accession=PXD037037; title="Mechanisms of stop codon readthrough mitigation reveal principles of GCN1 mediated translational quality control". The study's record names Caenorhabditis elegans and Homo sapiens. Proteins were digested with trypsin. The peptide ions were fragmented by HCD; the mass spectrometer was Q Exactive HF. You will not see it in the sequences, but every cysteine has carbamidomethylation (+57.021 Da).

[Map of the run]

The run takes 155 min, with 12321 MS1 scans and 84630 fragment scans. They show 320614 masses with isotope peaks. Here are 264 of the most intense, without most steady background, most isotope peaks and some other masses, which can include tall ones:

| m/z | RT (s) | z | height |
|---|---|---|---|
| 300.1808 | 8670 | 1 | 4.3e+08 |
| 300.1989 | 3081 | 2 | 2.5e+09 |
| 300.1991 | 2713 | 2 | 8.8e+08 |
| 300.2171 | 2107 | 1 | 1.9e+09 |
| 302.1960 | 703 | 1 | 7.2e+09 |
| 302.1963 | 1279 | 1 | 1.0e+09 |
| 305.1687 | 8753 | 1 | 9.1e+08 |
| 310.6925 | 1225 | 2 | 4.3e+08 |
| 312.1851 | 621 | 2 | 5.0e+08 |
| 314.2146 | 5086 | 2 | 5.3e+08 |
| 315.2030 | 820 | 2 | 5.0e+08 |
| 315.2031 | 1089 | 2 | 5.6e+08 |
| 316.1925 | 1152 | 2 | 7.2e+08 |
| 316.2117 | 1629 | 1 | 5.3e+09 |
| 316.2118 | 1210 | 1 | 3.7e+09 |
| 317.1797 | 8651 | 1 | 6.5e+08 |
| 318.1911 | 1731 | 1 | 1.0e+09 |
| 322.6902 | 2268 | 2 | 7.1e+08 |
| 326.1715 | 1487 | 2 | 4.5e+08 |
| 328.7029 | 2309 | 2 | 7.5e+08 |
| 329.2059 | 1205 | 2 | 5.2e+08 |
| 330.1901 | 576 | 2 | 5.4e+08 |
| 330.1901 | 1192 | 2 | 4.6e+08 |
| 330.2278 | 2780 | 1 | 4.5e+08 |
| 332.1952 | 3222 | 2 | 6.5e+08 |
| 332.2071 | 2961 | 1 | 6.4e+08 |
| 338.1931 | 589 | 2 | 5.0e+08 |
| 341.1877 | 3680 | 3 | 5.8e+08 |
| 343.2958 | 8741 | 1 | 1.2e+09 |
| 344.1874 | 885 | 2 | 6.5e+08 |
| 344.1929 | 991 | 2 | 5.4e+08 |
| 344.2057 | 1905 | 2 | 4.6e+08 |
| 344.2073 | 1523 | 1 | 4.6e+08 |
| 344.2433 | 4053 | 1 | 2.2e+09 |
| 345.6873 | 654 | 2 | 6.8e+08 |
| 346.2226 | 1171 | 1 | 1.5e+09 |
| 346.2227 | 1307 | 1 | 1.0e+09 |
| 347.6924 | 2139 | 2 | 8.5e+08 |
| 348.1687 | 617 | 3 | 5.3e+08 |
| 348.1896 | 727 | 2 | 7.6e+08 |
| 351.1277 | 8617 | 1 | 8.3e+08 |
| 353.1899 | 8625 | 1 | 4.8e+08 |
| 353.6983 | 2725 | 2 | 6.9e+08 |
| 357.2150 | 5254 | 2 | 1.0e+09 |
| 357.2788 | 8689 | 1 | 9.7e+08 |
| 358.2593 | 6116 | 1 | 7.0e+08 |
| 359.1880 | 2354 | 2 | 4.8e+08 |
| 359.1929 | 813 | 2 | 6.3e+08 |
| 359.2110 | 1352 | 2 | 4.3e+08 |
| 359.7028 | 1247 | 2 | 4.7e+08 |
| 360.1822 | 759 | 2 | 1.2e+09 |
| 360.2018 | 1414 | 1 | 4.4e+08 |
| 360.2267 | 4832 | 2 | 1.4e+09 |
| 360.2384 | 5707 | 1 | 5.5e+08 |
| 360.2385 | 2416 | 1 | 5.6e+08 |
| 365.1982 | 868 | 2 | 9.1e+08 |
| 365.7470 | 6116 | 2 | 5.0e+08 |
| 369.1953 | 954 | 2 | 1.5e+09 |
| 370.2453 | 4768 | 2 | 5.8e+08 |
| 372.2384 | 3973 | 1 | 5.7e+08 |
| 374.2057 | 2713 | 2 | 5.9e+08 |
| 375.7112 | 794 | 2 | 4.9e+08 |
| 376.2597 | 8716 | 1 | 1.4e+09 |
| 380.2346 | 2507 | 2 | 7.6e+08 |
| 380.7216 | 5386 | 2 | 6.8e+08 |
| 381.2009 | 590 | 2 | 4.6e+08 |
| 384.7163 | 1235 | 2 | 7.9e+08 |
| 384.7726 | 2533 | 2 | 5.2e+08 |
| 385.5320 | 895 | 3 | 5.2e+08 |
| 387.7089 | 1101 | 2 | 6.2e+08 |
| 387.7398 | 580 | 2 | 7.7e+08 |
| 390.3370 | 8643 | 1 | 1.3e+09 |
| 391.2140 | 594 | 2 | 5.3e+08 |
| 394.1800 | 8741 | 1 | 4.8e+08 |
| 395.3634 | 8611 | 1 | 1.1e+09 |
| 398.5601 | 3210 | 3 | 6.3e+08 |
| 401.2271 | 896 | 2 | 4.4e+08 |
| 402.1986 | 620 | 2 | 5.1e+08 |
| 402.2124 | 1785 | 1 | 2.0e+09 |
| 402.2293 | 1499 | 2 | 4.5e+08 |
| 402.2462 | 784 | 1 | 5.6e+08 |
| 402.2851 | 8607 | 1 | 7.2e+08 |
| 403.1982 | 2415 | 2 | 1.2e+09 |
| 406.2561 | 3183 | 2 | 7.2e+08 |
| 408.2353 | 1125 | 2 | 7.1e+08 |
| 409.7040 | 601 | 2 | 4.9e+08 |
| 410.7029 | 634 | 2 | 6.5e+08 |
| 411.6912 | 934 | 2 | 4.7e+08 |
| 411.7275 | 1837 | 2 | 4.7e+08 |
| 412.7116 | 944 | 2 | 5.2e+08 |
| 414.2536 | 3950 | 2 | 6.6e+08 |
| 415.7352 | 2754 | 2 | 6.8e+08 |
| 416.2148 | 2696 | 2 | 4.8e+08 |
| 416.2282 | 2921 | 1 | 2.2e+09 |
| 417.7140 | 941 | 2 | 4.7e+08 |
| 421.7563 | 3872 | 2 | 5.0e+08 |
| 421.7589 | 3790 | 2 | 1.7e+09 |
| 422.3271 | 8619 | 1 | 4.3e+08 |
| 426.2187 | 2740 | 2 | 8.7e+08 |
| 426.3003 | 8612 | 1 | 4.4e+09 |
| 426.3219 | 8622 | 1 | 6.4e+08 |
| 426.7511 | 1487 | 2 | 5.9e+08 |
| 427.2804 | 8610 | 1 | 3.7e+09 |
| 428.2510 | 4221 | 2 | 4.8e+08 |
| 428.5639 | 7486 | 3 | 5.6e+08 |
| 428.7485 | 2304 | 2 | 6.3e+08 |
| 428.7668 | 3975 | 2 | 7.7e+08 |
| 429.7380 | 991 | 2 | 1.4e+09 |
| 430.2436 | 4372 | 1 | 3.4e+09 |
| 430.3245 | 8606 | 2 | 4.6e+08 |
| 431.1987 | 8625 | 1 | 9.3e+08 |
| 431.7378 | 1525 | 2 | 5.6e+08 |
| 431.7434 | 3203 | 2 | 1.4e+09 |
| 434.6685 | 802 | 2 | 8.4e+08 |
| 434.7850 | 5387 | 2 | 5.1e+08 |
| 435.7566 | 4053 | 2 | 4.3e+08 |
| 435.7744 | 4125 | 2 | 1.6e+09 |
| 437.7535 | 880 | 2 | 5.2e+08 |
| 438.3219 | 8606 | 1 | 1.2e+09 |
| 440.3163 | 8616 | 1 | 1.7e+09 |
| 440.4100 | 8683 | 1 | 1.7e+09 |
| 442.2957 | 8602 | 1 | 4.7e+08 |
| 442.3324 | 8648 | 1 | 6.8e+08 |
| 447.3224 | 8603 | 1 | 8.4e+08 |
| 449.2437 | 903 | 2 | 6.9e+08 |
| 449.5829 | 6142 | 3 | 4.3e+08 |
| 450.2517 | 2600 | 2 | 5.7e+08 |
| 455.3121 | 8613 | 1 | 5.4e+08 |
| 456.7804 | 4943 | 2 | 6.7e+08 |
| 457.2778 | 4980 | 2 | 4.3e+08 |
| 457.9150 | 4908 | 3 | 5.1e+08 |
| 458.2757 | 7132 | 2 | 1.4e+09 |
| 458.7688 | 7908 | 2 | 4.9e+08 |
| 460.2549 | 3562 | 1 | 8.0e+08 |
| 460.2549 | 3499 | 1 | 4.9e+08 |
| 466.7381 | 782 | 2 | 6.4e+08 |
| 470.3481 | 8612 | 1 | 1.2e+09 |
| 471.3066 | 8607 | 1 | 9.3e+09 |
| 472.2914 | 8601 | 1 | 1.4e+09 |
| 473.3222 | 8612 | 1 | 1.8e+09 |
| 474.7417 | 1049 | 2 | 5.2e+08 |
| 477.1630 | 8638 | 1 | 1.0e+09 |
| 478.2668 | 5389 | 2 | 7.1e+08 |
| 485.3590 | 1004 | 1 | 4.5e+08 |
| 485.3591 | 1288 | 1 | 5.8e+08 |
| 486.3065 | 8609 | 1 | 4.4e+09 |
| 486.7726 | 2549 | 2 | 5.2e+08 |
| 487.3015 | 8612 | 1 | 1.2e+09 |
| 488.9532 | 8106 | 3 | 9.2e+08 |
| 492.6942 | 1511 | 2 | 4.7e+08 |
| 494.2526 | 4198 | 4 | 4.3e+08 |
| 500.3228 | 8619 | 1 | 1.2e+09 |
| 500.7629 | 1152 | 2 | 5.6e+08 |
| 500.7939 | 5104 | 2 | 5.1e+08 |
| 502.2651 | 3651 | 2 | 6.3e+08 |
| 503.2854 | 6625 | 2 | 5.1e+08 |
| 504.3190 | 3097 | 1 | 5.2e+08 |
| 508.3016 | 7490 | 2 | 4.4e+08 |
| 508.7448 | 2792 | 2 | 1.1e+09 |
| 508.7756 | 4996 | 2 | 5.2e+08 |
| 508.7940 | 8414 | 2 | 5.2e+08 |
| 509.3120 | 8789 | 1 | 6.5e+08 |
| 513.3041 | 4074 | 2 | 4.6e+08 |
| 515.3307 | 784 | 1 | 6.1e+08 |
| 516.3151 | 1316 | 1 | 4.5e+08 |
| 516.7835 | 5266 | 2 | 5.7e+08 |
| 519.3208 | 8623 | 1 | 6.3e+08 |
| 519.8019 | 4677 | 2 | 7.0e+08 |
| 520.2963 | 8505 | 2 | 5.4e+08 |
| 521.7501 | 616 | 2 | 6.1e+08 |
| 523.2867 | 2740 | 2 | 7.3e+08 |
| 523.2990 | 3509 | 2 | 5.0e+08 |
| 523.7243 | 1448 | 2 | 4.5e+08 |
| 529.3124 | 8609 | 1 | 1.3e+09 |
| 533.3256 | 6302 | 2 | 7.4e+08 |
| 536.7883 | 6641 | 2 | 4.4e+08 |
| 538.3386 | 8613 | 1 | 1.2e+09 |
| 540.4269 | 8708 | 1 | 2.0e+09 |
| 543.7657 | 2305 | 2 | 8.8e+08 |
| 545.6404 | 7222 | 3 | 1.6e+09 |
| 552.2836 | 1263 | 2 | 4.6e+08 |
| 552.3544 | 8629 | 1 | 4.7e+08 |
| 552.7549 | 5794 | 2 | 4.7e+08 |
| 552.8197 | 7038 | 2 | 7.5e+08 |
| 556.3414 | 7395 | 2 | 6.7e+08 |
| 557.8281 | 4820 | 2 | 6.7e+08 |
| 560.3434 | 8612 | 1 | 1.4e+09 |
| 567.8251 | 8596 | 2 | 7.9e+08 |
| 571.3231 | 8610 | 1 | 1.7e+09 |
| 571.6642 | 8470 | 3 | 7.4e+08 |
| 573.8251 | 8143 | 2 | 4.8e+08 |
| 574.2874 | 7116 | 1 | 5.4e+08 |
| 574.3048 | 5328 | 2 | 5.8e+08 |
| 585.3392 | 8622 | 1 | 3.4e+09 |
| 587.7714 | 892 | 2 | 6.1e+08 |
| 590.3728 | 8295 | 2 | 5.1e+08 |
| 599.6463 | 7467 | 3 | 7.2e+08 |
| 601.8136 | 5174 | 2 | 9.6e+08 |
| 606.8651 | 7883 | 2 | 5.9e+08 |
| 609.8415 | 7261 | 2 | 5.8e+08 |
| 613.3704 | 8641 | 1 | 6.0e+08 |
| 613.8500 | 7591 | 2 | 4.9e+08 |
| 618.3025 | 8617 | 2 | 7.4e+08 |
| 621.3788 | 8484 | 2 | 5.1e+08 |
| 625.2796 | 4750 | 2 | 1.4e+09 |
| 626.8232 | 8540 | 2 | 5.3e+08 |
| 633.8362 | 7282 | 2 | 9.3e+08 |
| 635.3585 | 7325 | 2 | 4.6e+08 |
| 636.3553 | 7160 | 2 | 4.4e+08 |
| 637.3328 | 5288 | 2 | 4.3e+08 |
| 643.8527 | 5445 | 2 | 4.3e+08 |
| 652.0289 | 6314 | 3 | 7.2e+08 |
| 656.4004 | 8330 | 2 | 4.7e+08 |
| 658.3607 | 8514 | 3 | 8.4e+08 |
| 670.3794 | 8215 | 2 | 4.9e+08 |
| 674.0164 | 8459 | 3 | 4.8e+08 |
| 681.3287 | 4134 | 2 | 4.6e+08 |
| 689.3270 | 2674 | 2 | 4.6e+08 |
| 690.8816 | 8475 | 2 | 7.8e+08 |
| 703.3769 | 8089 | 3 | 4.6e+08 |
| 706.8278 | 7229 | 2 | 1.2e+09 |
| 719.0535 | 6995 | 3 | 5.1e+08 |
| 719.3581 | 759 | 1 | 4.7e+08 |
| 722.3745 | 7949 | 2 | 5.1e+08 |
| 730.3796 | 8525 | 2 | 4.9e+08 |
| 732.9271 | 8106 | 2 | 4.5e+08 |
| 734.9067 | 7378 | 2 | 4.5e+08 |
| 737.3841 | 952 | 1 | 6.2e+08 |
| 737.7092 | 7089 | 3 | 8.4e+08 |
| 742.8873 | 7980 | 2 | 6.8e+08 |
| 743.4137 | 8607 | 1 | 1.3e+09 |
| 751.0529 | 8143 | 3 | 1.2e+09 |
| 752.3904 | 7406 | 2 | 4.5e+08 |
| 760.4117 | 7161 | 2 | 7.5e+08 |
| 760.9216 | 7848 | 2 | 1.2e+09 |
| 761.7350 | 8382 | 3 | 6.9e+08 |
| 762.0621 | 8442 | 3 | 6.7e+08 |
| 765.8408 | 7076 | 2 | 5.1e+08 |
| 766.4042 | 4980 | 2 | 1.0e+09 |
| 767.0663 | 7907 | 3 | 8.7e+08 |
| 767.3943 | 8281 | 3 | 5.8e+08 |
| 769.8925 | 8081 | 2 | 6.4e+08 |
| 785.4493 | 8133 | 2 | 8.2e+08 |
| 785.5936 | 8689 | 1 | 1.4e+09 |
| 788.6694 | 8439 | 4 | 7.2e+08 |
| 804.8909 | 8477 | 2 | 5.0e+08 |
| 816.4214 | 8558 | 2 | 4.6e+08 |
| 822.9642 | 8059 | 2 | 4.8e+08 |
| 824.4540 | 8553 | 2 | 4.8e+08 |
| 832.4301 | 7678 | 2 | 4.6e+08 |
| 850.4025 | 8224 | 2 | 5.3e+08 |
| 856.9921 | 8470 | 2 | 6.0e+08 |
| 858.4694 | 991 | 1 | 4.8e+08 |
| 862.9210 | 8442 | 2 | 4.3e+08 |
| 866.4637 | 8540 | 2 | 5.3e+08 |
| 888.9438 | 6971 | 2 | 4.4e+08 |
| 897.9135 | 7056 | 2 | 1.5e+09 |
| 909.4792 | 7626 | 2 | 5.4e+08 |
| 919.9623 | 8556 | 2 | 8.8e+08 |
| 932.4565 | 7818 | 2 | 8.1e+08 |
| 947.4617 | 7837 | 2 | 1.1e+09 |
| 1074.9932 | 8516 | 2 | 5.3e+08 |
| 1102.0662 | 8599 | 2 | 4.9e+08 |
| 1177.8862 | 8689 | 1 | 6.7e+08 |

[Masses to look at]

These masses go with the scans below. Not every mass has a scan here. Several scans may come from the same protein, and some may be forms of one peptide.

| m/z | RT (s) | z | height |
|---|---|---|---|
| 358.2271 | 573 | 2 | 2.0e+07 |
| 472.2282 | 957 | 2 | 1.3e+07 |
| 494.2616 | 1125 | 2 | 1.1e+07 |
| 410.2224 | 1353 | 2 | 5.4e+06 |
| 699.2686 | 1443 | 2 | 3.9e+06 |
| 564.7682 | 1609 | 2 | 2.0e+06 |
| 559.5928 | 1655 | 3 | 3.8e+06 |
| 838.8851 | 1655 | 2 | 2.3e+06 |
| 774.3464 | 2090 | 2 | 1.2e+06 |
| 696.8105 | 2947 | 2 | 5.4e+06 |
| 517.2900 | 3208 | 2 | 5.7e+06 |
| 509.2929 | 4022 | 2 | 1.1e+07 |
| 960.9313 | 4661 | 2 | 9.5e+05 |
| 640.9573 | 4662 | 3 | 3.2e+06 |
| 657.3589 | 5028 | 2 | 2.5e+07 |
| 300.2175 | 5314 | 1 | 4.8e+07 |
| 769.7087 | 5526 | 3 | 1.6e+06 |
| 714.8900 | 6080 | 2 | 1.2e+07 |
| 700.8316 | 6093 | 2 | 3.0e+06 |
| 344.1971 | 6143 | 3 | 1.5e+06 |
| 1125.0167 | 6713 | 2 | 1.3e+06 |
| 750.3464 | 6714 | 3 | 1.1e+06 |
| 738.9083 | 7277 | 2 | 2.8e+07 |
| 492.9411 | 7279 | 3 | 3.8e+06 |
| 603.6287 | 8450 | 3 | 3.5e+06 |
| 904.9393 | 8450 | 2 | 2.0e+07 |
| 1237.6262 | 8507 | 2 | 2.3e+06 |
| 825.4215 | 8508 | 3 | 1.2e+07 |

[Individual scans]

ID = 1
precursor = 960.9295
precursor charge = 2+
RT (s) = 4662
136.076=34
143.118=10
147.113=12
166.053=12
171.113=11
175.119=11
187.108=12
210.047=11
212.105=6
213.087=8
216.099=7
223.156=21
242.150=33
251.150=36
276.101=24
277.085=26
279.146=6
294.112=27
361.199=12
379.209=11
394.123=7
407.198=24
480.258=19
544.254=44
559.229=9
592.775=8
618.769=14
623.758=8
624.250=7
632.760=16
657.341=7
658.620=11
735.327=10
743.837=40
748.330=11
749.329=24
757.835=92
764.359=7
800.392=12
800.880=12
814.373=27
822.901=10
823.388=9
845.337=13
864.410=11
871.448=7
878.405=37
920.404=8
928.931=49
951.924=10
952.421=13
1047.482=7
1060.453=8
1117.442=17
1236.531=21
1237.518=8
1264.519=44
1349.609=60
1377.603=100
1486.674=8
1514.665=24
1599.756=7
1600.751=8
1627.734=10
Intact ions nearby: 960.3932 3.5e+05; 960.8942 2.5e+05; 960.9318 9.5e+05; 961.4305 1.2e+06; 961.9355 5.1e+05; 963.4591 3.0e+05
Identified fragments: 166.05 y1+ +M(+15.99), 294.11 y2+ +Q, 407.20 y3+ +L, 544.25 y4+ +H, 657.34 y5+ +I, 216.10 b2+ +TN, 845.34 b7+, 1117.44 b10+ +SQG, 559.23 b10++, 1264.52 b11+ +F, 632.76 b11++, 1377.60 b12+ +I, 1514.67 b13+ +H, 757.84 b13++, 1627.73 b14+ +L, 814.37 b14++, 878.41 b15++ +Q, 276.10 y2-H2O+, 277.09 y2-NH3+, 480.26 y4-CH4SO+, 623.76 b11-H2O++, 624.25 b11-NH3++, 749.33 b13-NH3++, 1236.53 a11+, 1349.61 a12+, 1486.67 a13+, 1599.76 a14+, 928.93 parent-CH4SO++, 951.92 parent-H2O++, 952.42 parent-NH3++, 223.16 internal IH-CO, 242.15 internal LQ, 251.15 internal IH, 379.21 internal HLQ, 1600.75 a14+ isotope
Call: TNDQDRDSQGFIHLQM(+15.99)
Confidence: 99%

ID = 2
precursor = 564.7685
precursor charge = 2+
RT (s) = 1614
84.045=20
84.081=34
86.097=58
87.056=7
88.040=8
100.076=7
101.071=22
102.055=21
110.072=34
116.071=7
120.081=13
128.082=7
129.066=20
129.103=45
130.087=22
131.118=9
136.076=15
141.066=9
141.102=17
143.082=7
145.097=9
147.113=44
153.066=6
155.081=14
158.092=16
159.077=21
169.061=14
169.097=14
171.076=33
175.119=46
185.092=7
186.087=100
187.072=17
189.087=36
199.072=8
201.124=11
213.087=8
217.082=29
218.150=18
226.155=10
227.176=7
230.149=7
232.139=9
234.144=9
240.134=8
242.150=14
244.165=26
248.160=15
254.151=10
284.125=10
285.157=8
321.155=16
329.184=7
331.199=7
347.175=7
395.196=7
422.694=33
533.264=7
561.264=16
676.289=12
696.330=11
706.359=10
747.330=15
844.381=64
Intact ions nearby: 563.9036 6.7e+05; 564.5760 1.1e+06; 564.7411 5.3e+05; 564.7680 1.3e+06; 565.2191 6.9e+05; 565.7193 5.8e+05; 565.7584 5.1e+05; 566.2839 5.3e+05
Identified fragments: 175.12 y1+ +R, 232.14 y2+ +G, 561.26 y5+ +AEE, 676.29 y6+ +D, 747.33 y7+ +A, 844.38 y8+ +P, 422.69 y8++, 186.09 b2+ +AN, 285.16 b3+ +V, 169.06 b2-NH3+, 158.09 a2+, 284.13 internal PAD, 84.05 imm. E-H2O, 87.06 imm. N, 88.04 imm. D, 102.06 imm. E
Call: ANVPADAEEGR
Confidence: 99%

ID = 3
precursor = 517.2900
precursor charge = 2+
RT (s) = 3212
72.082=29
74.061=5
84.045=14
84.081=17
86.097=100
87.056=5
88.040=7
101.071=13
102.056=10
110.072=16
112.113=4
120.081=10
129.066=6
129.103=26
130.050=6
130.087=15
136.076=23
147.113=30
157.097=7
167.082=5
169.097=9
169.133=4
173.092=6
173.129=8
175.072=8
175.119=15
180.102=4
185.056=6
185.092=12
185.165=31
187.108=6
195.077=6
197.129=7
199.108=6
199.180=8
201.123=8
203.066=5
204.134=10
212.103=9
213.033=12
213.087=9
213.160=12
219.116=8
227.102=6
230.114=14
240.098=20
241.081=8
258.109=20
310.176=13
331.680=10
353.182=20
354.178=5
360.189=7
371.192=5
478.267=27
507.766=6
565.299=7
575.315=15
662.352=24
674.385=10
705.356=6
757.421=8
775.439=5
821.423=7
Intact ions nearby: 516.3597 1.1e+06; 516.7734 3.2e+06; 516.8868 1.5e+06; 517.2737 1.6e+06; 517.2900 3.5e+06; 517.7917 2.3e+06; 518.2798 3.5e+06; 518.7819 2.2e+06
Identified fragments: 147.11 y1+ +K, 204.13 y2+ +G, 575.32 y7+, 674.39 y8+ +V, 821.42 y9+ +M(+15.99), 213.16 b2+ +VI, 129.10 y1-H2O+, 130.09 y1-NH3+, 187.11 y2-NH3+, 757.42 y9-CH4SO+, 185.17 a2+, 72.08 imm. V, 74.06 imm. T, 84.08 imm. K-NH3, 86.10 imm. L/I
Call: VIM(+15.99)VGTGGVGK
Confidence: 99%

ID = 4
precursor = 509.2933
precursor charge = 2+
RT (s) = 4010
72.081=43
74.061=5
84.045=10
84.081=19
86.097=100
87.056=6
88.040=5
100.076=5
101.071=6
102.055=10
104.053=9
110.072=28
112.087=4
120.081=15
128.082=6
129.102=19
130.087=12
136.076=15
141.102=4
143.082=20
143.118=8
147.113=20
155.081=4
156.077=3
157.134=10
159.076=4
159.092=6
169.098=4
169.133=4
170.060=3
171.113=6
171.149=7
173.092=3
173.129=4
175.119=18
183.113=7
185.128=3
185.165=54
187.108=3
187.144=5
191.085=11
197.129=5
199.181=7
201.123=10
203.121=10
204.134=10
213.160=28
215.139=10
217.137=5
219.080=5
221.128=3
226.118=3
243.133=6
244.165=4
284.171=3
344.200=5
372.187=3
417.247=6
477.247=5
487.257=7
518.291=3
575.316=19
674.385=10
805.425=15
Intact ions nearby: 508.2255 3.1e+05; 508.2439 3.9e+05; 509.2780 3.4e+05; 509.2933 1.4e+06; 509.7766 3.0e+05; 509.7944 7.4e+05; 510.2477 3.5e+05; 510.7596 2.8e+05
Relative to scan 3, this peptide measures about 15.99 Da lighter. Shared peaks include that scan's b2+, y1+, y2+, y7+ and y8+. Moved by the same mass: scan 3's y9+ to 805.43.
Identified fragments: 147.11 y1+ +K, 204.13 y2+ +G, 417.25 y5+ +GGV, 518.29 y6+ +T, 575.32 y7+ +G, 674.39 y8+ +V, 805.43 y9+ +M, 213.16 b2+ +VI, 344.20 b3+ +M, 129.10 y1-H2O+, 130.09 y1-NH3+, 187.11 y2-NH3+, 185.17 a2+, 159.08 internal GT, 72.08 imm. V, 74.06 imm. T, 84.08 imm. K-NH3, 86.10 imm. L/I, 104.05 imm. M
Call: VIMVGTGGVGK
Confidence: 99%

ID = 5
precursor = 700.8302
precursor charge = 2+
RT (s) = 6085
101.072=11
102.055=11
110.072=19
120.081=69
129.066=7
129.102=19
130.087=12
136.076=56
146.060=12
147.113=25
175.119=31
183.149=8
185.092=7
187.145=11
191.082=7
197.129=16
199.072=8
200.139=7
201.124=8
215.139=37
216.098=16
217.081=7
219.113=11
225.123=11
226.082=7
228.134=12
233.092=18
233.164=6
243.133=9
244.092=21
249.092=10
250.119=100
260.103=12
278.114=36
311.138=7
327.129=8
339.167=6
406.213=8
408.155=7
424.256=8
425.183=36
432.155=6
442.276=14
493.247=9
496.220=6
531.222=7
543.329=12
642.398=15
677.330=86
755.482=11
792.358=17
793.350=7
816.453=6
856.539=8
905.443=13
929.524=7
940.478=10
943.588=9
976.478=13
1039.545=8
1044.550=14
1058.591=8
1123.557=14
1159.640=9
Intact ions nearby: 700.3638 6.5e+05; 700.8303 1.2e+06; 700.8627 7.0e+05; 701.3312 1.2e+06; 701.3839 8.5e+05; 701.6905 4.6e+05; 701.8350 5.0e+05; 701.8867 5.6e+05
Identified fragments: 147.11 y1+ +K, 406.21 y3+ +CV, 493.25 y4+ +S, 677.33 y6+ +PS, 339.17 y6++, 792.36 y7+ +D, 905.44 y8+ +I, 976.48 y9+ +A, 1123.56 y10+ +F, 278.11 b2+ +NY, 425.18 b3+ +F, 496.22 b4+ +A, 129.10 y1-H2O+, 130.09 y1-NH3+, 260.10 b2-H2O+, 408.16 b3-NH3+, 250.12 a2+, 185.09 internal PS, 219.11 internal FA, 311.14 internal YF, 432.16 internal PSSC, 531.22 internal PSSCV, 120.08 imm. F, 136.08 imm. Y
Call: NYFAIDPSSCVK
Confidence: 99%

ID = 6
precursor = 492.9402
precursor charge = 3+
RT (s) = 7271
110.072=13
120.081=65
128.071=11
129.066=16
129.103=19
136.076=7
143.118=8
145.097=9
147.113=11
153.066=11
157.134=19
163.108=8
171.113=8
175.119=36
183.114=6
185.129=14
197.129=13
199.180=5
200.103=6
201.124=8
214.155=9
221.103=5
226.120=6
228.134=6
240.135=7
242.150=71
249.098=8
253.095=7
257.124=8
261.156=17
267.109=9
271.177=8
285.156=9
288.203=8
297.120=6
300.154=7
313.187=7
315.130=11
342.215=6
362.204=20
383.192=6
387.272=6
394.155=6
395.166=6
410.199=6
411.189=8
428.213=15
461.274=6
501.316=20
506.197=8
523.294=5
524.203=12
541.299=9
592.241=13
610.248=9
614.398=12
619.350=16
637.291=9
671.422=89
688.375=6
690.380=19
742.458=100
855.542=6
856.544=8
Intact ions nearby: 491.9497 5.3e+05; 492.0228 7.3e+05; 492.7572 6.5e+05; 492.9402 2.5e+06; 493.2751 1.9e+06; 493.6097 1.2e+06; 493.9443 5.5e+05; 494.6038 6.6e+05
Identified fragments: 147.11 y1+ +K, 261.16 y2+ +N, 362.20 y3+ +T, 461.27 y4+ +V, 690.38 y7+ +AGT, 200.10 b2+ +QA, 315.13 b3+ +D, 428.21 b4+ +L, 541.30 b5+ +I, 688.38 b6+ +F, 129.10 y1-H2O+, 297.12 b3-H2O+, 410.20 b4-H2O+, 411.19 b4-NH3+, 523.29 b5-H2O+, 228.13 internal VAG, 300.15 internal ADL, 120.08 imm. F
Call: QADLIFVAGTVTNK
Confidence: 99%

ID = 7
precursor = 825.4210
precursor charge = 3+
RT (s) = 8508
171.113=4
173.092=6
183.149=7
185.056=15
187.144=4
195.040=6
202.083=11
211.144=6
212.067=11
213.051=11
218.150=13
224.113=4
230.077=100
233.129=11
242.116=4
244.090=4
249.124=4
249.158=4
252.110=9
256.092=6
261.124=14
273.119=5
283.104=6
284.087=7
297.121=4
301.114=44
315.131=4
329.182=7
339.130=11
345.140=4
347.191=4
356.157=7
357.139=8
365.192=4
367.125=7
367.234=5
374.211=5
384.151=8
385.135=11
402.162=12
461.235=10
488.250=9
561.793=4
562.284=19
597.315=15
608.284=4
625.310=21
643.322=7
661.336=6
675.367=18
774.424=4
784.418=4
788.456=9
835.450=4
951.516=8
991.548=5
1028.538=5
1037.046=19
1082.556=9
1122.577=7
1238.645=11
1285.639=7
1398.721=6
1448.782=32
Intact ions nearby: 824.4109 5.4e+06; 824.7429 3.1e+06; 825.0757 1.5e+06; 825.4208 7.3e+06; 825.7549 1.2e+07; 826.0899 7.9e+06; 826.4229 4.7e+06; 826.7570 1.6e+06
Identified fragments: 218.15 y2+ +AK, 347.19 y3+ +E, 461.24 y4+ +N, 562.28 y5+ +T, 675.37 y6+ +L, 788.46 y7+ +I, 951.52 y8+ +Y, 1082.56 y9+ +M, 1238.65 y11+ +GV, 1448.78 y13+ +PI, 1037.05 y18++, 230.08 b2+ +DN, 301.11 b3+ +A, 402.16 b4+ +T, 329.18 y3-H2O+, 784.42 y14-H2O++, 1028.54 y18-NH3++, 212.07 b2-H2O+, 213.05 b2-NH3+, 283.10 b3-H2O+, 284.09 b3-NH3+, 384.15 b4-H2O+, 385.14 b4-NH3+, 202.08 a2+, 273.12 a3+, 171.11 internal IG, 173.09 internal AT, 183.15 internal PI-CO, 211.14 internal PI, 224.11 internal NH-CO, 233.13 internal PY-CO, 252.11 internal NH, 261.12 internal PY, 297.12 internal NEA-H2O, 315.13 internal NEA, 345.14 internal TNE, 365.19 internal INH, 367.23 internal PIGV, 374.21 internal PYI, 488.25 internal PYIN, 625.31 internal PYINH, 661.34 internal PIGVMY
Call: DNATPYINHPIGVMYILTNEAK
Confidence: 99%

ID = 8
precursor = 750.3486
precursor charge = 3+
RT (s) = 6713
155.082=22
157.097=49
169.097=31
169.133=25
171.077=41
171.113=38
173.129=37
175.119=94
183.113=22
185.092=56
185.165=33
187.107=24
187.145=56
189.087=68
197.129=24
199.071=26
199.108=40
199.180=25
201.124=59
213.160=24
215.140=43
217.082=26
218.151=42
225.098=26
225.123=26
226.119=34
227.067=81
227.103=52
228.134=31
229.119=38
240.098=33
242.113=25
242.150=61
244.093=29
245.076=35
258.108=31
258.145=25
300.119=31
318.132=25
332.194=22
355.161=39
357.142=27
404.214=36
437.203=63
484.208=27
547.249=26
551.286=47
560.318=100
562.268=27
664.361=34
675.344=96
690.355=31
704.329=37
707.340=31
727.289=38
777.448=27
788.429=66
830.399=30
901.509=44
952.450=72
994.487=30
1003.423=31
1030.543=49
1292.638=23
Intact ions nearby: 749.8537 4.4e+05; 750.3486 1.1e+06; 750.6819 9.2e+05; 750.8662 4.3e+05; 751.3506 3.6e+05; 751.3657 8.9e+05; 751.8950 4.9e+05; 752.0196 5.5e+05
Identified fragments: 560.32 y5+, 675.34 y6+ +D, 788.43 y7+ +I, 901.51 y8+ +L, 1030.54 y9+ +E, 1292.64 y11+ +DF, 952.45 y16++, 245.08 b2+ +(+42.01)-SD, 830.40 y14-H2O++, 227.07 b2-H2O+, 217.08 a2+, 318.13 a3+, 240.10 internal GAE-H2O, 244.09 internal DGA, 258.11 internal GAE, 355.16 internal PEQ, 727.29 internal PEQEQD
Call: (+42.01)-SDTPEQEQDFELIDGAERK
Confidence: 90%

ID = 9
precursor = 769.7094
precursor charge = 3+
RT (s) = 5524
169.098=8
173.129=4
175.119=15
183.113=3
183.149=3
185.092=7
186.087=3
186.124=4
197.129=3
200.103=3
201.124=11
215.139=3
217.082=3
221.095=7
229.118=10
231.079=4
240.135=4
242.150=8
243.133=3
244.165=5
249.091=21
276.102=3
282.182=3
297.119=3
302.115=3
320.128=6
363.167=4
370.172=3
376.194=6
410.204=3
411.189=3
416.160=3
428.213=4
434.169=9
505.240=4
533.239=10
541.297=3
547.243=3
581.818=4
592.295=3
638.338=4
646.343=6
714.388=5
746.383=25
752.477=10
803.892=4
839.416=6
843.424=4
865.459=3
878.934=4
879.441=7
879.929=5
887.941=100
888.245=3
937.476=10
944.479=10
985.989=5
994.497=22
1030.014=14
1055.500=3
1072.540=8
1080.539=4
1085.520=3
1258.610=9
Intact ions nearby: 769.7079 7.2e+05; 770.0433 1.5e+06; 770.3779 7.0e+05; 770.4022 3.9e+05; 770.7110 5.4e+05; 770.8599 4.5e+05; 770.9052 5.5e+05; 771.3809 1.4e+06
Identified fragments: 175.12 y1+ +R, 376.19 y3+ +SN, 505.24 y4+ +E, 581.82 y10++, 646.34 y11++ +E, 746.38 y13++ +AE, 803.89 y14++ +D, 839.42 y15++ +A, 887.94 y16++ +P, 937.48 y17++ +V, 994.50 y18++ +N, 1030.01 y19++ +A, 1080.54 y20++ +T, 249.09 b2+ +M(+15.99)T, 320.13 b3+ +A, 434.17 b4+ +N, 533.24 b5+ +V, 878.93 y16-H2O++, 985.99 y18-NH3++, 185.09 b2-CH4SO+, 231.08 b2-H2O+, 302.12 b3-H2O+, 370.17 b4-CH4SO+, 416.16 b4-H2O+, 221.10 a2+, 169.10 internal PA, 186.09 internal AN, 197.13 internal VP, 201.12 internal VE-CO, 217.08 internal ES, 229.12 internal VE, 879.44 y16-H2O++ isotope
Call: M(+15.99)TANVPADAEEGRVFVVESNR
Confidence: 99%

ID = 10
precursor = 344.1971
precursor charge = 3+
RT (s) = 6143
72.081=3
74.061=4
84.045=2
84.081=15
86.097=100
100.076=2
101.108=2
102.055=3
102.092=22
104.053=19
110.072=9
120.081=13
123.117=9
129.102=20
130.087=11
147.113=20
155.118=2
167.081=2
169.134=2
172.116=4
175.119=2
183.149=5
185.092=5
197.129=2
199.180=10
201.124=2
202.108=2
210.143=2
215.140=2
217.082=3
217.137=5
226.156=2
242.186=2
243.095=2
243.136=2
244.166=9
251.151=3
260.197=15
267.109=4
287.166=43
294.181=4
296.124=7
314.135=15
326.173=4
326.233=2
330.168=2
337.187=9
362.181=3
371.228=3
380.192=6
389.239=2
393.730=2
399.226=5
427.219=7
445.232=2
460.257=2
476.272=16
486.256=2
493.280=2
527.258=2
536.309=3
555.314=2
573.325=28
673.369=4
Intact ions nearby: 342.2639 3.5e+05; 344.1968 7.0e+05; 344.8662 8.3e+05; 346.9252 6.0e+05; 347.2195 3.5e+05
Identified fragments: 147.11 y1+ +K, 74.06 y1++, 294.18 y2+ +F, 536.31 y4+ +EL, 673.37 y5+ +H, 337.19 y5++, 393.73 y6++ +L, 129.10 y1-H2O+, 130.09 y1-NH3+, 217.14 a2+, 362.18 internal LHE-H2O, 380.19 internal LHE, 493.28 internal LLHE, 84.05 imm. E-H2O, 84.08 imm. K-NH3, 86.10 imm. L/I, 101.11 imm. K, 102.06 imm. E, 104.05 imm. M, 110.07 imm. H, 120.08 imm. F
Call: MLLHELFK
Confidence: 75%
Lower-ranked matches: other (25%)

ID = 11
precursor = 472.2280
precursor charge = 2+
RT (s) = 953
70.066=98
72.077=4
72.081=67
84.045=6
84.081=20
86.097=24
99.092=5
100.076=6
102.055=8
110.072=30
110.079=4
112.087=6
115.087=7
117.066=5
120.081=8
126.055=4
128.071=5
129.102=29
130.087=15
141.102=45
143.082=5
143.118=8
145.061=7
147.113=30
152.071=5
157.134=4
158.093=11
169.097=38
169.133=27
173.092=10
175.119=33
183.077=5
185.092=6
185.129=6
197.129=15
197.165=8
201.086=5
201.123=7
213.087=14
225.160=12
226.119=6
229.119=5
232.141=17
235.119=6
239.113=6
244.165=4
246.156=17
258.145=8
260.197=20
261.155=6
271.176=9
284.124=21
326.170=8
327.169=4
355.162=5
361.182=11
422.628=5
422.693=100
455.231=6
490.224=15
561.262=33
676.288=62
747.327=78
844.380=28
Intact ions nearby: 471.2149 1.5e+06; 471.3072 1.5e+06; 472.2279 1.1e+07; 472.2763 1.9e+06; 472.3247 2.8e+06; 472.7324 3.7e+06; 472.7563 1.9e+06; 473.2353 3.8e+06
Relative to scan 2, this peptide measures about 185.08 Da lighter. The peaks in common include scan 2's y1+, y2+, y5+, y6+, y7+, y8+ and y8++.
Identified fragments: 175.12 y1+ +R, 232.14 y2+ +G, 361.18 y3+ +E, 490.22 y4+ +E, 561.26 y5+ +A, 676.29 y6+ +D, 747.33 y7+ +A, 844.38 y8+ +P, 422.69 y8++, 197.13 b2+ +VP, 158.09 y1-NH3+, 169.13 a2+, 141.10 internal PA-CO, 169.10 internal PA, 173.09 internal AE-CO, 183.08 internal AE-H2O, 201.09 internal AE, 284.12 internal PAD, 355.16 internal PADA, 70.07 imm. P, 72.08 imm. V, 84.05 imm. E-H2O, 102.06 imm. E, 112.09 imm. R-NH3
Call: VPADAEEGR
Confidence: 99%

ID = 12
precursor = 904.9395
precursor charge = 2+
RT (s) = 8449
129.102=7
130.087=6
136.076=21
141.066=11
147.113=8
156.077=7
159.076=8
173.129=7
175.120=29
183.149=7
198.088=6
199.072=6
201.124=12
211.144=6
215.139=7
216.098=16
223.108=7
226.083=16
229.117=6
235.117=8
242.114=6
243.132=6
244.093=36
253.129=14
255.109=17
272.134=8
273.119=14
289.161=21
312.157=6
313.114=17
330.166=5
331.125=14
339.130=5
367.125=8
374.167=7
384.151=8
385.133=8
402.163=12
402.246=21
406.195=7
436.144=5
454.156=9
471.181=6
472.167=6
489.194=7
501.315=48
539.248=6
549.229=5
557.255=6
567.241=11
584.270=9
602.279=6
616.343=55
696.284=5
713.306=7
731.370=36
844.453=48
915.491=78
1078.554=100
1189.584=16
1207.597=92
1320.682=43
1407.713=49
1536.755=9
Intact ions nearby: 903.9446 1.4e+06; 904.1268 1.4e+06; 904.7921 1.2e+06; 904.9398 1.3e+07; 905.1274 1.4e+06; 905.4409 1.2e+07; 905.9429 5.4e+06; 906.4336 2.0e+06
Identified fragments: 175.12 y1+ +R, 289.16 y2+ +N, 402.25 y3+ +I, 501.32 y4+ +V, 616.34 y5+ +D, 731.37 y6+ +D, 844.45 y7+ +L, 915.49 y8+ +A, 1078.55 y9+ +Y, 1207.60 y10+ +E, 1320.68 y11+ +L, 1407.71 y12+ +S, 1536.76 y13+ +E, 159.08 b2+ +GT, 273.12 b3+ +N, 402.16 b4+ +E, 489.19 b5+ +S, 602.28 b6+ +L, 272.13 y2-NH3+, 1189.58 y10-H2O+, 141.07 b2-H2O+, 255.11 b3-H2O+, 384.15 b4-H2O+, 385.13 b4-NH3+, 471.18 b5-H2O+, 472.17 b5-NH3+, 584.27 b6-H2O+, 713.31 b7-H2O+, 374.17 a4+, 173.13 internal SL-CO, 198.09 internal TN-H2O, 201.12 internal SL, 215.14 internal LE-CO, 216.10 internal TN, 226.08 internal NE-H2O, 229.12 internal LD, 243.13 internal LE, 244.09 internal NE, 312.16 internal ESL-H2O, 313.11 internal NES-H2O, 330.17 internal ESL, 331.13 internal NES, 406.20 internal LEY, 136.08 imm. Y
Call: GTNESLEYALDDVINR
Confidence: 99%

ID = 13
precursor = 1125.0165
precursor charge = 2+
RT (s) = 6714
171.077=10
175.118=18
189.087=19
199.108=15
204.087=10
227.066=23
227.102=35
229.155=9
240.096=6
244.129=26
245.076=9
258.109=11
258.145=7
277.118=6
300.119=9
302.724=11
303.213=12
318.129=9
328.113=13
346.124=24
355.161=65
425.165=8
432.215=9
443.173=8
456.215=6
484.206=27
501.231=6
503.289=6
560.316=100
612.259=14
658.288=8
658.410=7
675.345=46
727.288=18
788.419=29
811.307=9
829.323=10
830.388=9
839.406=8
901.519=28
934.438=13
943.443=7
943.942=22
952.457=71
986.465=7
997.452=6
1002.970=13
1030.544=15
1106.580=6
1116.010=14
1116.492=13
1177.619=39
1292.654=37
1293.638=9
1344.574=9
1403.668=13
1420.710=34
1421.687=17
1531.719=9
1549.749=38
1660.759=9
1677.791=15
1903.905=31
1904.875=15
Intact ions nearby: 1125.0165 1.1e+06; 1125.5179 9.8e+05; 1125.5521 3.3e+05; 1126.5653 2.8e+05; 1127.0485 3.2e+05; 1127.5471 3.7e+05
Same neutral mass as scan 8, in a different charge state and at about the same time. The peaks in common include scan 8's b2+, y5+, y6+, y7+, y8+, y9+, y11+ and y16++.
Identified fragments: 303.21 y2+ +RK, 503.29 y4+ +AE, 560.32 y5+ +G, 675.35 y6+ +D, 788.42 y7+ +I, 901.52 y8+ +L, 1030.54 y9+ +E, 1177.62 y10+ +F, 1292.65 y11+ +D, 1420.71 y12+ +Q, 1549.75 y13+ +E, 1677.79 y14+ +Q, 839.41 y14++, 1903.91 y16+ +PE, 952.46 y16++, 1002.97 y17++ +T, 245.08 b2+ +(+42.01)-SD, 346.12 b3+ +T, 443.17 b4+ +P, 829.32 b7+ +EQE, 1403.67 y12-NH3+, 1531.72 y13-H2O+, 1660.76 y14-NH3+, 830.39 y14-H2O++, 943.44 y16-H2O++, 943.94 y16-NH3++, 227.07 b2-H2O+, 328.11 b3-H2O+, 425.17 b4-H2O+, 811.31 b7-H2O+, 318.13 a3+, 1116.01 parent-H2O++, 1116.49 parent-NH3++, 199.11 internal TP, 227.10 internal PE, 240.10 internal EQ-H2O, 258.11 internal EQ, 277.12 internal FE, 355.16 internal PEQ, 484.21 internal PEQE, 612.26 internal PEQEQ, 727.29 internal PEQEQD
Call: (+42.01)-SDTPEQEQDFELIDGAERK
Confidence: 99%

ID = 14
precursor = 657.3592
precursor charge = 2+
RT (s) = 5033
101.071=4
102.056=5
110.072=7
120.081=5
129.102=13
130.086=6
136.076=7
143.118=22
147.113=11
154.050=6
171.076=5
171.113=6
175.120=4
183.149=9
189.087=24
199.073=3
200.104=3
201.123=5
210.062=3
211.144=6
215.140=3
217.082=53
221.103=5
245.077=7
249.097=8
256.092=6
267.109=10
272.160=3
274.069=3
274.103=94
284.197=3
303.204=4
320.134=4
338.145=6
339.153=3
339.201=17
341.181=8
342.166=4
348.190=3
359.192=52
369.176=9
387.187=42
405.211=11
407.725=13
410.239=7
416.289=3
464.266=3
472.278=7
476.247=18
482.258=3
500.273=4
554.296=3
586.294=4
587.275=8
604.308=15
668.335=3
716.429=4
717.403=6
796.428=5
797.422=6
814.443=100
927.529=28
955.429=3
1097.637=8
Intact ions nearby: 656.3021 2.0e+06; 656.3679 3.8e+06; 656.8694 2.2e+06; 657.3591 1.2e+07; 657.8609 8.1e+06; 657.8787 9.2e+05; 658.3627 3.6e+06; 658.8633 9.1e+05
Identified fragments: 147.11 y1+ +K, 348.19 y3+ +SN, 405.21 y4+ +G, 476.25 y5+ +A, 604.31 y6+ +Q, 814.44 y8+ +PI, 407.73 y8++, 927.53 y9+ +I, 464.27 y9++, 1097.64 y11+ +GI, 217.08 b2+ +SE, 274.10 b3+ +G, 387.19 b4+ +I, 500.27 b5+ +I, 129.10 y1-H2O+, 130.09 y1-NH3+, 586.29 y6-H2O+, 587.28 y6-NH3+, 796.43 y8-H2O+, 797.42 y8-NH3+, 199.07 b2-H2O+, 256.09 b3-H2O+, 369.18 b4-H2O+, 482.26 b5-H2O+, 189.09 a2+, 359.19 a4+, 472.28 a5+, 143.12 internal GI-CO, 171.11 internal GI, 183.15 internal IP-CO, 200.10 internal QA, 211.14 internal IP, 284.20 internal GII, 339.20 internal PIQ, 410.24 internal PIQA, 554.30 internal PIQAGS, 101.07 imm. Q, 102.06 imm. E
Call: SEGIIPIQAGSNK
Confidence: 99%

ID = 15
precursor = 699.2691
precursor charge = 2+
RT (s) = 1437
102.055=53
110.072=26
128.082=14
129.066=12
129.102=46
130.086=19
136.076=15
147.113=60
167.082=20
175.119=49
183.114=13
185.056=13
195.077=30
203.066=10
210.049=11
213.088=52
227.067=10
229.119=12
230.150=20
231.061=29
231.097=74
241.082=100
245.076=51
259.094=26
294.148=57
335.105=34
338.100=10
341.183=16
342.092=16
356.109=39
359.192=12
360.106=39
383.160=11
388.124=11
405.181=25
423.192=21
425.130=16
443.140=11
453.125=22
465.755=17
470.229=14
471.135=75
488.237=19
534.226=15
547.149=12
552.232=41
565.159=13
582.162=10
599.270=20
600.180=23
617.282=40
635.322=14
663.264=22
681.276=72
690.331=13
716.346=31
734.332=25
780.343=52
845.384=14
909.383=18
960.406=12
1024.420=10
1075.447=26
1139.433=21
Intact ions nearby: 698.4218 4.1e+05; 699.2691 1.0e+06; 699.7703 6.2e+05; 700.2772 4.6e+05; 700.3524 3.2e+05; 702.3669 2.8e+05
Identified fragments: 147.11 y1+ +K, 294.15 y2+ +M(+15.99), 423.19 y3+ +E, 552.23 y4+ +E, 681.28 y5+ +E, 780.34 y6+ +V, 909.38 y7+ +E, 1024.42 y8+ +D, 1139.43 y9+ +D, 259.09 b2+ +EE, 129.10 y1-H2O+, 130.09 y1-NH3+, 230.15 y2-CH4SO+, 359.19 y3-CH4SO+, 405.18 y3-H2O+, 488.24 y4-CH4SO+, 534.23 y4-H2O+, 663.26 y5-H2O+, 716.35 y6-CH4SO+, 845.38 y7-CH4SO+, 1075.45 y9-CH4SO+, 241.08 b2-H2O+, 356.11 b3-H2O+, 471.14 b4-H2O+, 600.18 b5-H2O+, 102.06 a1+, 231.10 a2+, 203.07 internal DD-CO, 227.07 internal ED-H2O, 229.12 internal EV, 231.06 internal DD, 245.08 internal ED, 342.09 internal EDD-H2O, 360.11 internal EDD
Call: EEDDEVEEEM(+15.99)K
Confidence: 99%

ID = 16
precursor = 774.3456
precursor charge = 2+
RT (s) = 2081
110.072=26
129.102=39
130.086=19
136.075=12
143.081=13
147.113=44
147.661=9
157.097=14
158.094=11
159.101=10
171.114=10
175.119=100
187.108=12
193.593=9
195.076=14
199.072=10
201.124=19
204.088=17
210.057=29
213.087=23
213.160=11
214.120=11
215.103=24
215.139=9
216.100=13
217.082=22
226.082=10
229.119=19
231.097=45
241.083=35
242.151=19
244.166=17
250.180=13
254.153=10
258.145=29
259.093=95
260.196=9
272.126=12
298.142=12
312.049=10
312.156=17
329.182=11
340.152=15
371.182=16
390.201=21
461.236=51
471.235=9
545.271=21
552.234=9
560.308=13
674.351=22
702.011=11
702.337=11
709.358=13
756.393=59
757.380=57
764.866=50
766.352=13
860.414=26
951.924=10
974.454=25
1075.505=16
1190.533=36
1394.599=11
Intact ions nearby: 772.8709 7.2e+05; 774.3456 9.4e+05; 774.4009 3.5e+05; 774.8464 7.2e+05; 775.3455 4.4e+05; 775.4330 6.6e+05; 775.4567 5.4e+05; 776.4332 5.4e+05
Identified fragments: 147.11 y1+ +K, 390.20 y3+ +NE, 461.24 y4+ +A, 560.31 y5+ +V, 674.35 y6+ +N, 860.41 y8+ +GE, 974.45 y9+ +N, 1075.51 y10+ +T, 1190.53 y11+ +D, 259.09 b2+ +EE, 129.10 y1-H2O+, 130.09 y1-NH3+, 258.15 y2-H2O+, 241.08 b2-H2O+, 340.15 b3-H2O+, 231.10 a2+
Call: EEVDTNGENVANEK
Confidence: 99%

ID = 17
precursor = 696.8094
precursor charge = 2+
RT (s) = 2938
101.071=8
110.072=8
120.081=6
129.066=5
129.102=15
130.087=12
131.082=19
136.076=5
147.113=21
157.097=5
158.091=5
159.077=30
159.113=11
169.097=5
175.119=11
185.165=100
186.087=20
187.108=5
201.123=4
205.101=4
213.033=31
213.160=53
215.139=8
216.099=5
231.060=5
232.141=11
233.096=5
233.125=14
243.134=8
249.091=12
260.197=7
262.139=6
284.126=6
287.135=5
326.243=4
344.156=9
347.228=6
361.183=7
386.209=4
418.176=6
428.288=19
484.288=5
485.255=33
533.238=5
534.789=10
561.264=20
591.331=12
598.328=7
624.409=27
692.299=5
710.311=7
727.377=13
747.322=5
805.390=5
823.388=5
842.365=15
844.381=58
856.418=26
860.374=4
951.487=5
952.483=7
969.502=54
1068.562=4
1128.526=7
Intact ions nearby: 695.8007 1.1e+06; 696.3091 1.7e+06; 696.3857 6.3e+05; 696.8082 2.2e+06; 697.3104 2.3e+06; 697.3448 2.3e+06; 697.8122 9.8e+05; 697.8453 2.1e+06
Identified fragments: 175.12 y1+ +R, 232.14 y2+ +G, 361.18 y3+ +E, 561.26 y5+ +AE, 747.32 y7+ +AD, 844.38 y8+ +P, 1128.53 y11+ +ANV, 158.09 y1-NH3+, 344.16 y3-NH3+
Call: M(+31.99)TANVPADAEEGR
Confidence: 40%
Lower-ranked matches: other (60%)

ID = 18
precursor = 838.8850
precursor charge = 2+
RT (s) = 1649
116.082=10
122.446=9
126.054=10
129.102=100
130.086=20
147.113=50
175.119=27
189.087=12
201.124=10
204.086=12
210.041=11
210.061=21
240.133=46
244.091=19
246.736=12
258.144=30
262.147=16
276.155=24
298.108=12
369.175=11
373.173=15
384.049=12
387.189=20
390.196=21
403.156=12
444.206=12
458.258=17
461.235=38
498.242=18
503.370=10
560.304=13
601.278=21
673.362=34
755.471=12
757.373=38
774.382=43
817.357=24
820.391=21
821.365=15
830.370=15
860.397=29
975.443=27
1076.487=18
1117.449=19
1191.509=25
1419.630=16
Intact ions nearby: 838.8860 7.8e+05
Relative to scan 16, this peptide measures about 129.08 Da heavier. Shared peaks include scan 16's y1+, y3+, y4+, y5+ and y8+.
Identified fragments: 147.11 y1+ +K, 276.16 y2+ +E, 390.20 y3+ +N, 461.24 y4+ +A, 560.30 y5+ +V, 860.40 y8+ +GEN, 975.44 y9+ +N(+0.98), 1076.49 y10+ +T, 1191.51 y11+ +D, 1419.63 y13+ +EV, 258.14 b2+ +KE, 387.19 b3+ +E, 601.28 b5+ +VD, 817.36 b7+ +TN(+0.98), 1117.45 b10+ +GEN, 129.10 y1-H2O+, 130.09 y1-NH3+, 373.17 y3-NH3+, 444.21 y4-NH3+, 240.13 b2-H2O+, 369.18 b3-H2O+, 830.37 parent-NH3++, 244.09 internal EN
Call: KEEVDTN(+0.98)GENVANEK
Confidence: 98%

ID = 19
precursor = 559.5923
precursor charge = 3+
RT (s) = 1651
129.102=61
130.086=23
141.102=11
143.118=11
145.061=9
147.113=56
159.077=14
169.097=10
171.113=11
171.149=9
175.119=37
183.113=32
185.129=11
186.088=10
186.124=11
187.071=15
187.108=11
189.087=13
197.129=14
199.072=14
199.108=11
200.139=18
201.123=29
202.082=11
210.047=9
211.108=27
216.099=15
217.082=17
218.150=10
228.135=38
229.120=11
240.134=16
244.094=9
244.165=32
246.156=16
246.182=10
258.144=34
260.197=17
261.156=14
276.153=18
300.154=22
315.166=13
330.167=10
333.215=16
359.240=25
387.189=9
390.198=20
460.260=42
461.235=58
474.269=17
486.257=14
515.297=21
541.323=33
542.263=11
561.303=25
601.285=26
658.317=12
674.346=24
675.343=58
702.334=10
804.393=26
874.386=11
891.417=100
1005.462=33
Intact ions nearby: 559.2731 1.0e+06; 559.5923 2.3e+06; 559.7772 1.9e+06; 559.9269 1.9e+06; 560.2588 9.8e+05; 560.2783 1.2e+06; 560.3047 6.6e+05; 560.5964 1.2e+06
Same neutral mass as scan 18, in a different charge state and at about the same time. The peaks in common include that scan's b2+, b3+, b5+, y1+, y2+, y3+ and y4+.
Identified fragments: 147.11 y1+ +K, 276.15 y2+ +E, 390.20 y3+ +N, 461.24 y4+ +A, 674.35 y6+ +NV, 258.14 b2+ +KE, 387.19 b3+ +E, 486.26 b4+ +V, 601.29 b5+ +D, 702.33 b6+ +T, 874.39 b8+ +N(+0.98)G, 129.10 y1-H2O+, 130.09 y1-NH3+, 240.13 b2-H2O+
Call: KEEVDTN(+0.98)GENVANEK
Confidence: 95%

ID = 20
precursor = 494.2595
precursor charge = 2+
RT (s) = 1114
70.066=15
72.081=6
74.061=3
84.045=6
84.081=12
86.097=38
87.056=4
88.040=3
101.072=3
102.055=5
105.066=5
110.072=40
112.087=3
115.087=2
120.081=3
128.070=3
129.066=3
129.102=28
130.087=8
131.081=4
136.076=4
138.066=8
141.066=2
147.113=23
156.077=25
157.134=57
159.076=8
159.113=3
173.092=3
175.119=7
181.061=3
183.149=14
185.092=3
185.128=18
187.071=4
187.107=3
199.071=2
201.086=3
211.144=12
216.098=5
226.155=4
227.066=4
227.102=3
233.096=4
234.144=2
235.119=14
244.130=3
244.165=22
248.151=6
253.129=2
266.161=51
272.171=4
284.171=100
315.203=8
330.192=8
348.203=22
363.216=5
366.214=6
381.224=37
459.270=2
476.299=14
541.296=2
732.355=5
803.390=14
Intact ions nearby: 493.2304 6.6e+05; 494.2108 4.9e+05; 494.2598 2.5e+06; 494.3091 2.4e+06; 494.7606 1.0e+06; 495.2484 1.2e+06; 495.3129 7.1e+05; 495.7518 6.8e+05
Identified fragments: 147.11 y1+ +K, 244.17 y2+ +P, 315.20 y3+ +A, 732.36 y7+, 803.39 y8+ +A, 185.13 b2+ +AI, 129.10 y1-H2O+, 130.09 y1-NH3+, 226.16 y2-H2O+, 157.13 a2+, 70.07 imm. P, 84.05 imm. E-H2O, 84.08 imm. K-NH3, 86.10 imm. L/I, 87.06 imm. N, 102.06 imm. E
Call: AIASNSEAPK
Confidence: 99%

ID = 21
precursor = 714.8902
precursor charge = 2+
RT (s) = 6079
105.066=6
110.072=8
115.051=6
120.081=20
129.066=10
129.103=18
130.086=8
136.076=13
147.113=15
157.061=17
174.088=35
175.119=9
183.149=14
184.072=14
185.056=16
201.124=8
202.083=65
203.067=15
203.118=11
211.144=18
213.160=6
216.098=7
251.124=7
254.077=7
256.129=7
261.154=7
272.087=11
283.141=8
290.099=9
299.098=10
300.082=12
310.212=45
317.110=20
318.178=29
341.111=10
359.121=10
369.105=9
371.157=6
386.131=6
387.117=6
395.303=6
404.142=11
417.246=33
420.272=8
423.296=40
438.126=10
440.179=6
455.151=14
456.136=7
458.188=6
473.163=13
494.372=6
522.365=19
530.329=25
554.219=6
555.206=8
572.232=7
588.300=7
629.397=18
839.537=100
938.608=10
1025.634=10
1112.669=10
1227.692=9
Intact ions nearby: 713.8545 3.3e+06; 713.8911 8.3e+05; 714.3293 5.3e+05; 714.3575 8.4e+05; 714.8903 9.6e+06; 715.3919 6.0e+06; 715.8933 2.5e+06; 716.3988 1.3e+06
Identified fragments: 147.11 y1+ +K, 261.15 y2+ +N, 318.18 y3+ +G, 417.25 y4+ +V, 530.33 y5+ +L, 629.40 y6+ +V, 839.54 y8+ +PI, 420.27 y8++, 938.61 y9+ +V, 1025.63 y10+ +S, 1112.67 y11+ +S, 1227.69 y12+ +D, 202.08 b2+ +NS, 317.11 b3+ +D, 404.14 b4+ +S, 129.10 y1-H2O+, 130.09 y1-NH3+, 184.07 b2-H2O+, 185.06 b2-NH3+, 299.10 b3-H2O+, 300.08 b3-NH3+, 386.13 b4-H2O+, 387.12 b4-NH3+, 473.16 b5-H2O+, 572.23 b6-H2O+, 174.09 a2+, 183.15 internal PI-CO, 203.07 internal SD, 211.14 internal PI, 213.16 internal IV, 272.09 internal SDS-H2O, 290.10 internal SDS, 310.21 internal VPI, 423.30 internal PIVL, 522.37 internal PIVLV
Call: NSDSSVPIVLVGNK
Confidence: 99%

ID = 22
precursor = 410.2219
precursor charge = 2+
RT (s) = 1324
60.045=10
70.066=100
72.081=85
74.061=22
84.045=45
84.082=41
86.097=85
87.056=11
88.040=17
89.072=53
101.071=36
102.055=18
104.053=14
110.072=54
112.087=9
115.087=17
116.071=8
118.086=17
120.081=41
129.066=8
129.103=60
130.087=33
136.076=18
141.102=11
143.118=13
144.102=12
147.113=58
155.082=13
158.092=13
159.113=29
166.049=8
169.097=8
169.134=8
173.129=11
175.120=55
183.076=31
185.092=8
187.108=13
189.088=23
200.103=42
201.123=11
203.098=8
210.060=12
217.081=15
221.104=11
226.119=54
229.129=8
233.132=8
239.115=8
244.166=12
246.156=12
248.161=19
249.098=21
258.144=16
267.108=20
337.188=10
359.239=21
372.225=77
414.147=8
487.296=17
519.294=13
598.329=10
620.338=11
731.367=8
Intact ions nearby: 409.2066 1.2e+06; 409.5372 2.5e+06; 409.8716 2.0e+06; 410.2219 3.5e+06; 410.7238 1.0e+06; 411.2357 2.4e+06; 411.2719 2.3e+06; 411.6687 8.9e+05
Identified fragments: 147.11 y1+ +K, 372.23 y3+ +PQ, 519.29 y4+ +F, 620.34 y5+ +T, 200.10 b2+ +AQ, 129.10 y1-H2O+, 130.09 y1-NH3+, 258.14 y2-NH3+, 731.37 y6-NH3+, 183.08 b2-NH3+, 70.07 imm. P, 74.06 imm. T, 84.05 imm. Q-NH3, 84.08 imm. K-NH3, 101.07 imm. Q, 120.08 imm. F
Call: AQTFPQK
Confidence: 95%

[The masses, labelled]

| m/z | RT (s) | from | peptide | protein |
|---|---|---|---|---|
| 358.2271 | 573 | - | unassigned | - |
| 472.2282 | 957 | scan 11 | VPADAEEGR | Plasma membrane proteolipid 3 (P91491) |
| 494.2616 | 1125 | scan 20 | AIASNSEAPK | nduf-7 |
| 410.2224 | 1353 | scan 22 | AQTFPQK | adr-1 |
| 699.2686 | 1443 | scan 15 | EEDDEVEEEM(+15.99)K | Uncharacterized protein (Q21821) |
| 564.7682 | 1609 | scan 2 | ANVPADAEEGR | Plasma membrane proteolipid 3 (P91491) |
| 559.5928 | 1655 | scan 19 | KEEVDTN(+0.98)GENVANEK | adr-1 |
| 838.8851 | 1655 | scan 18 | KEEVDTN(+0.98)GENVANEK | adr-1 |
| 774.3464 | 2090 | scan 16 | EEVDTNGENVANEK | adr-1 |
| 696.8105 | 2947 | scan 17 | M(+31.99)TANVPADAEEGR (only a guess) | Plasma membrane proteolipid 3 (P91491), if the peptide is right |
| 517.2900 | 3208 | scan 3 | VIM(+15.99)VGTGGVGK | ral-1 |
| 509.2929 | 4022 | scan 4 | VIMVGTGGVGK | ral-1 |
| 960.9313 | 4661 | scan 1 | TNDQDRDSQGFIHLQM(+15.99) | clik-1 |
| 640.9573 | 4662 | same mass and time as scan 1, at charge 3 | TNDQDRDSQGFIHLQM(+15.99) | clik-1 |
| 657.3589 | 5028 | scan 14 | SEGIIPIQAGSNK | clik-1 |
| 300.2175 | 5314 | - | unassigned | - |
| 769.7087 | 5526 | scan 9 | M(+15.99)TANVPADAEEGRVFVVESNR | Plasma membrane proteolipid 3 (P91491) |
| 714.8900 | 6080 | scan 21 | NSDSSVPIVLVGNK | ral-1 |
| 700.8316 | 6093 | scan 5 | NYFAIDPSSCVK | adr-1 |
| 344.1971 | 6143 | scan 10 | MLLHELFK (uncertain) | adr-1, if the peptide is right |
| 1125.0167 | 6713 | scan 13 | (+42.01)-SDTPEQEQDFELIDGAERK | Uncharacterized protein (Q21821) |
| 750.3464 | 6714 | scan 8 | (+42.01)-SDTPEQEQDFELIDGAERK | Uncharacterized protein (Q21821) |
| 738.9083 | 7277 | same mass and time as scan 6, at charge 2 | QADLIFVAGTVTNK | nduf-7 |
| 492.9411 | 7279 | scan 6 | QADLIFVAGTVTNK | nduf-7 |
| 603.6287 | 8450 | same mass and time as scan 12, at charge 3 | GTNESLEYALDDVINR | Guanosine-3',5'-bis(diphosphate) 3'-pyrophosphohydrolase MESH1 (O18307) |
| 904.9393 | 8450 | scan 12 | GTNESLEYALDDVINR | Guanosine-3',5'-bis(diphosphate) 3'-pyrophosphohydrolase MESH1 (O18307) |
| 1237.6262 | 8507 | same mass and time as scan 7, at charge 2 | DNATPYINHPIGVMYILTNEAK | Guanosine-3',5'-bis(diphosphate) 3'-pyrophosphohydrolase MESH1 (O18307) |
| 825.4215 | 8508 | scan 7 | DNATPYINHPIGVMYILTNEAK | Guanosine-3',5'-bis(diphosphate) 3'-pyrophosphohydrolase MESH1 (O18307) |

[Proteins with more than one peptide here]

- Scans 1 and 14: 2 peptides of Calponin-like protein OV9M (clik-1, Q23050). These scans cover residues 99-111 and 230-245 of its 406 residues.
- Scans 2, 9 and 11: 3 peptides of Plasma membrane proteolipid 3 (CELE_T23B3.2, P91491). These scans cover residues 6-26 of its 92 residues. Scan 17 may belong here too.
- Scans 3, 4 and 21: 2 peptides of small monomeric GTPase (ral-1, H2L0Q6). These scans cover residues 61-71 and 160-173 of its 254 residues.
- Scans 5, 16, 18, 19 and 22: 4 peptides of A-to-I RNA editing regulator adr-1 (adr-1, Q9U3D6). These scans cover residues 88-94, 348-362 and 508-519 of its 964 residues. Scan 10 may belong here too.
- Scans 6 and 20: 2 peptides of Probable NADH dehydrogenase [ubiquinone] iron-sulfur protein 7, mitochondrial (nduf-7, Q94360). These scans cover residues 21-30 and 102-115 of its 199 residues.
- Scans 7 and 12: 2 peptides of Guanosine-3',5'-bis(diphosphate) 3'-pyrophosphohydrolase MESH1 (CELE_ZK909.3, O18307). These scans cover residues 79-100 and 211-226 of its 229 residues.
- Scans 8, 13 and 15: 2 peptides of Uncharacterized protein (CELE_R07E5.7, Q21821). These scans cover residues 2-20 and 54-64 of its 191 residues.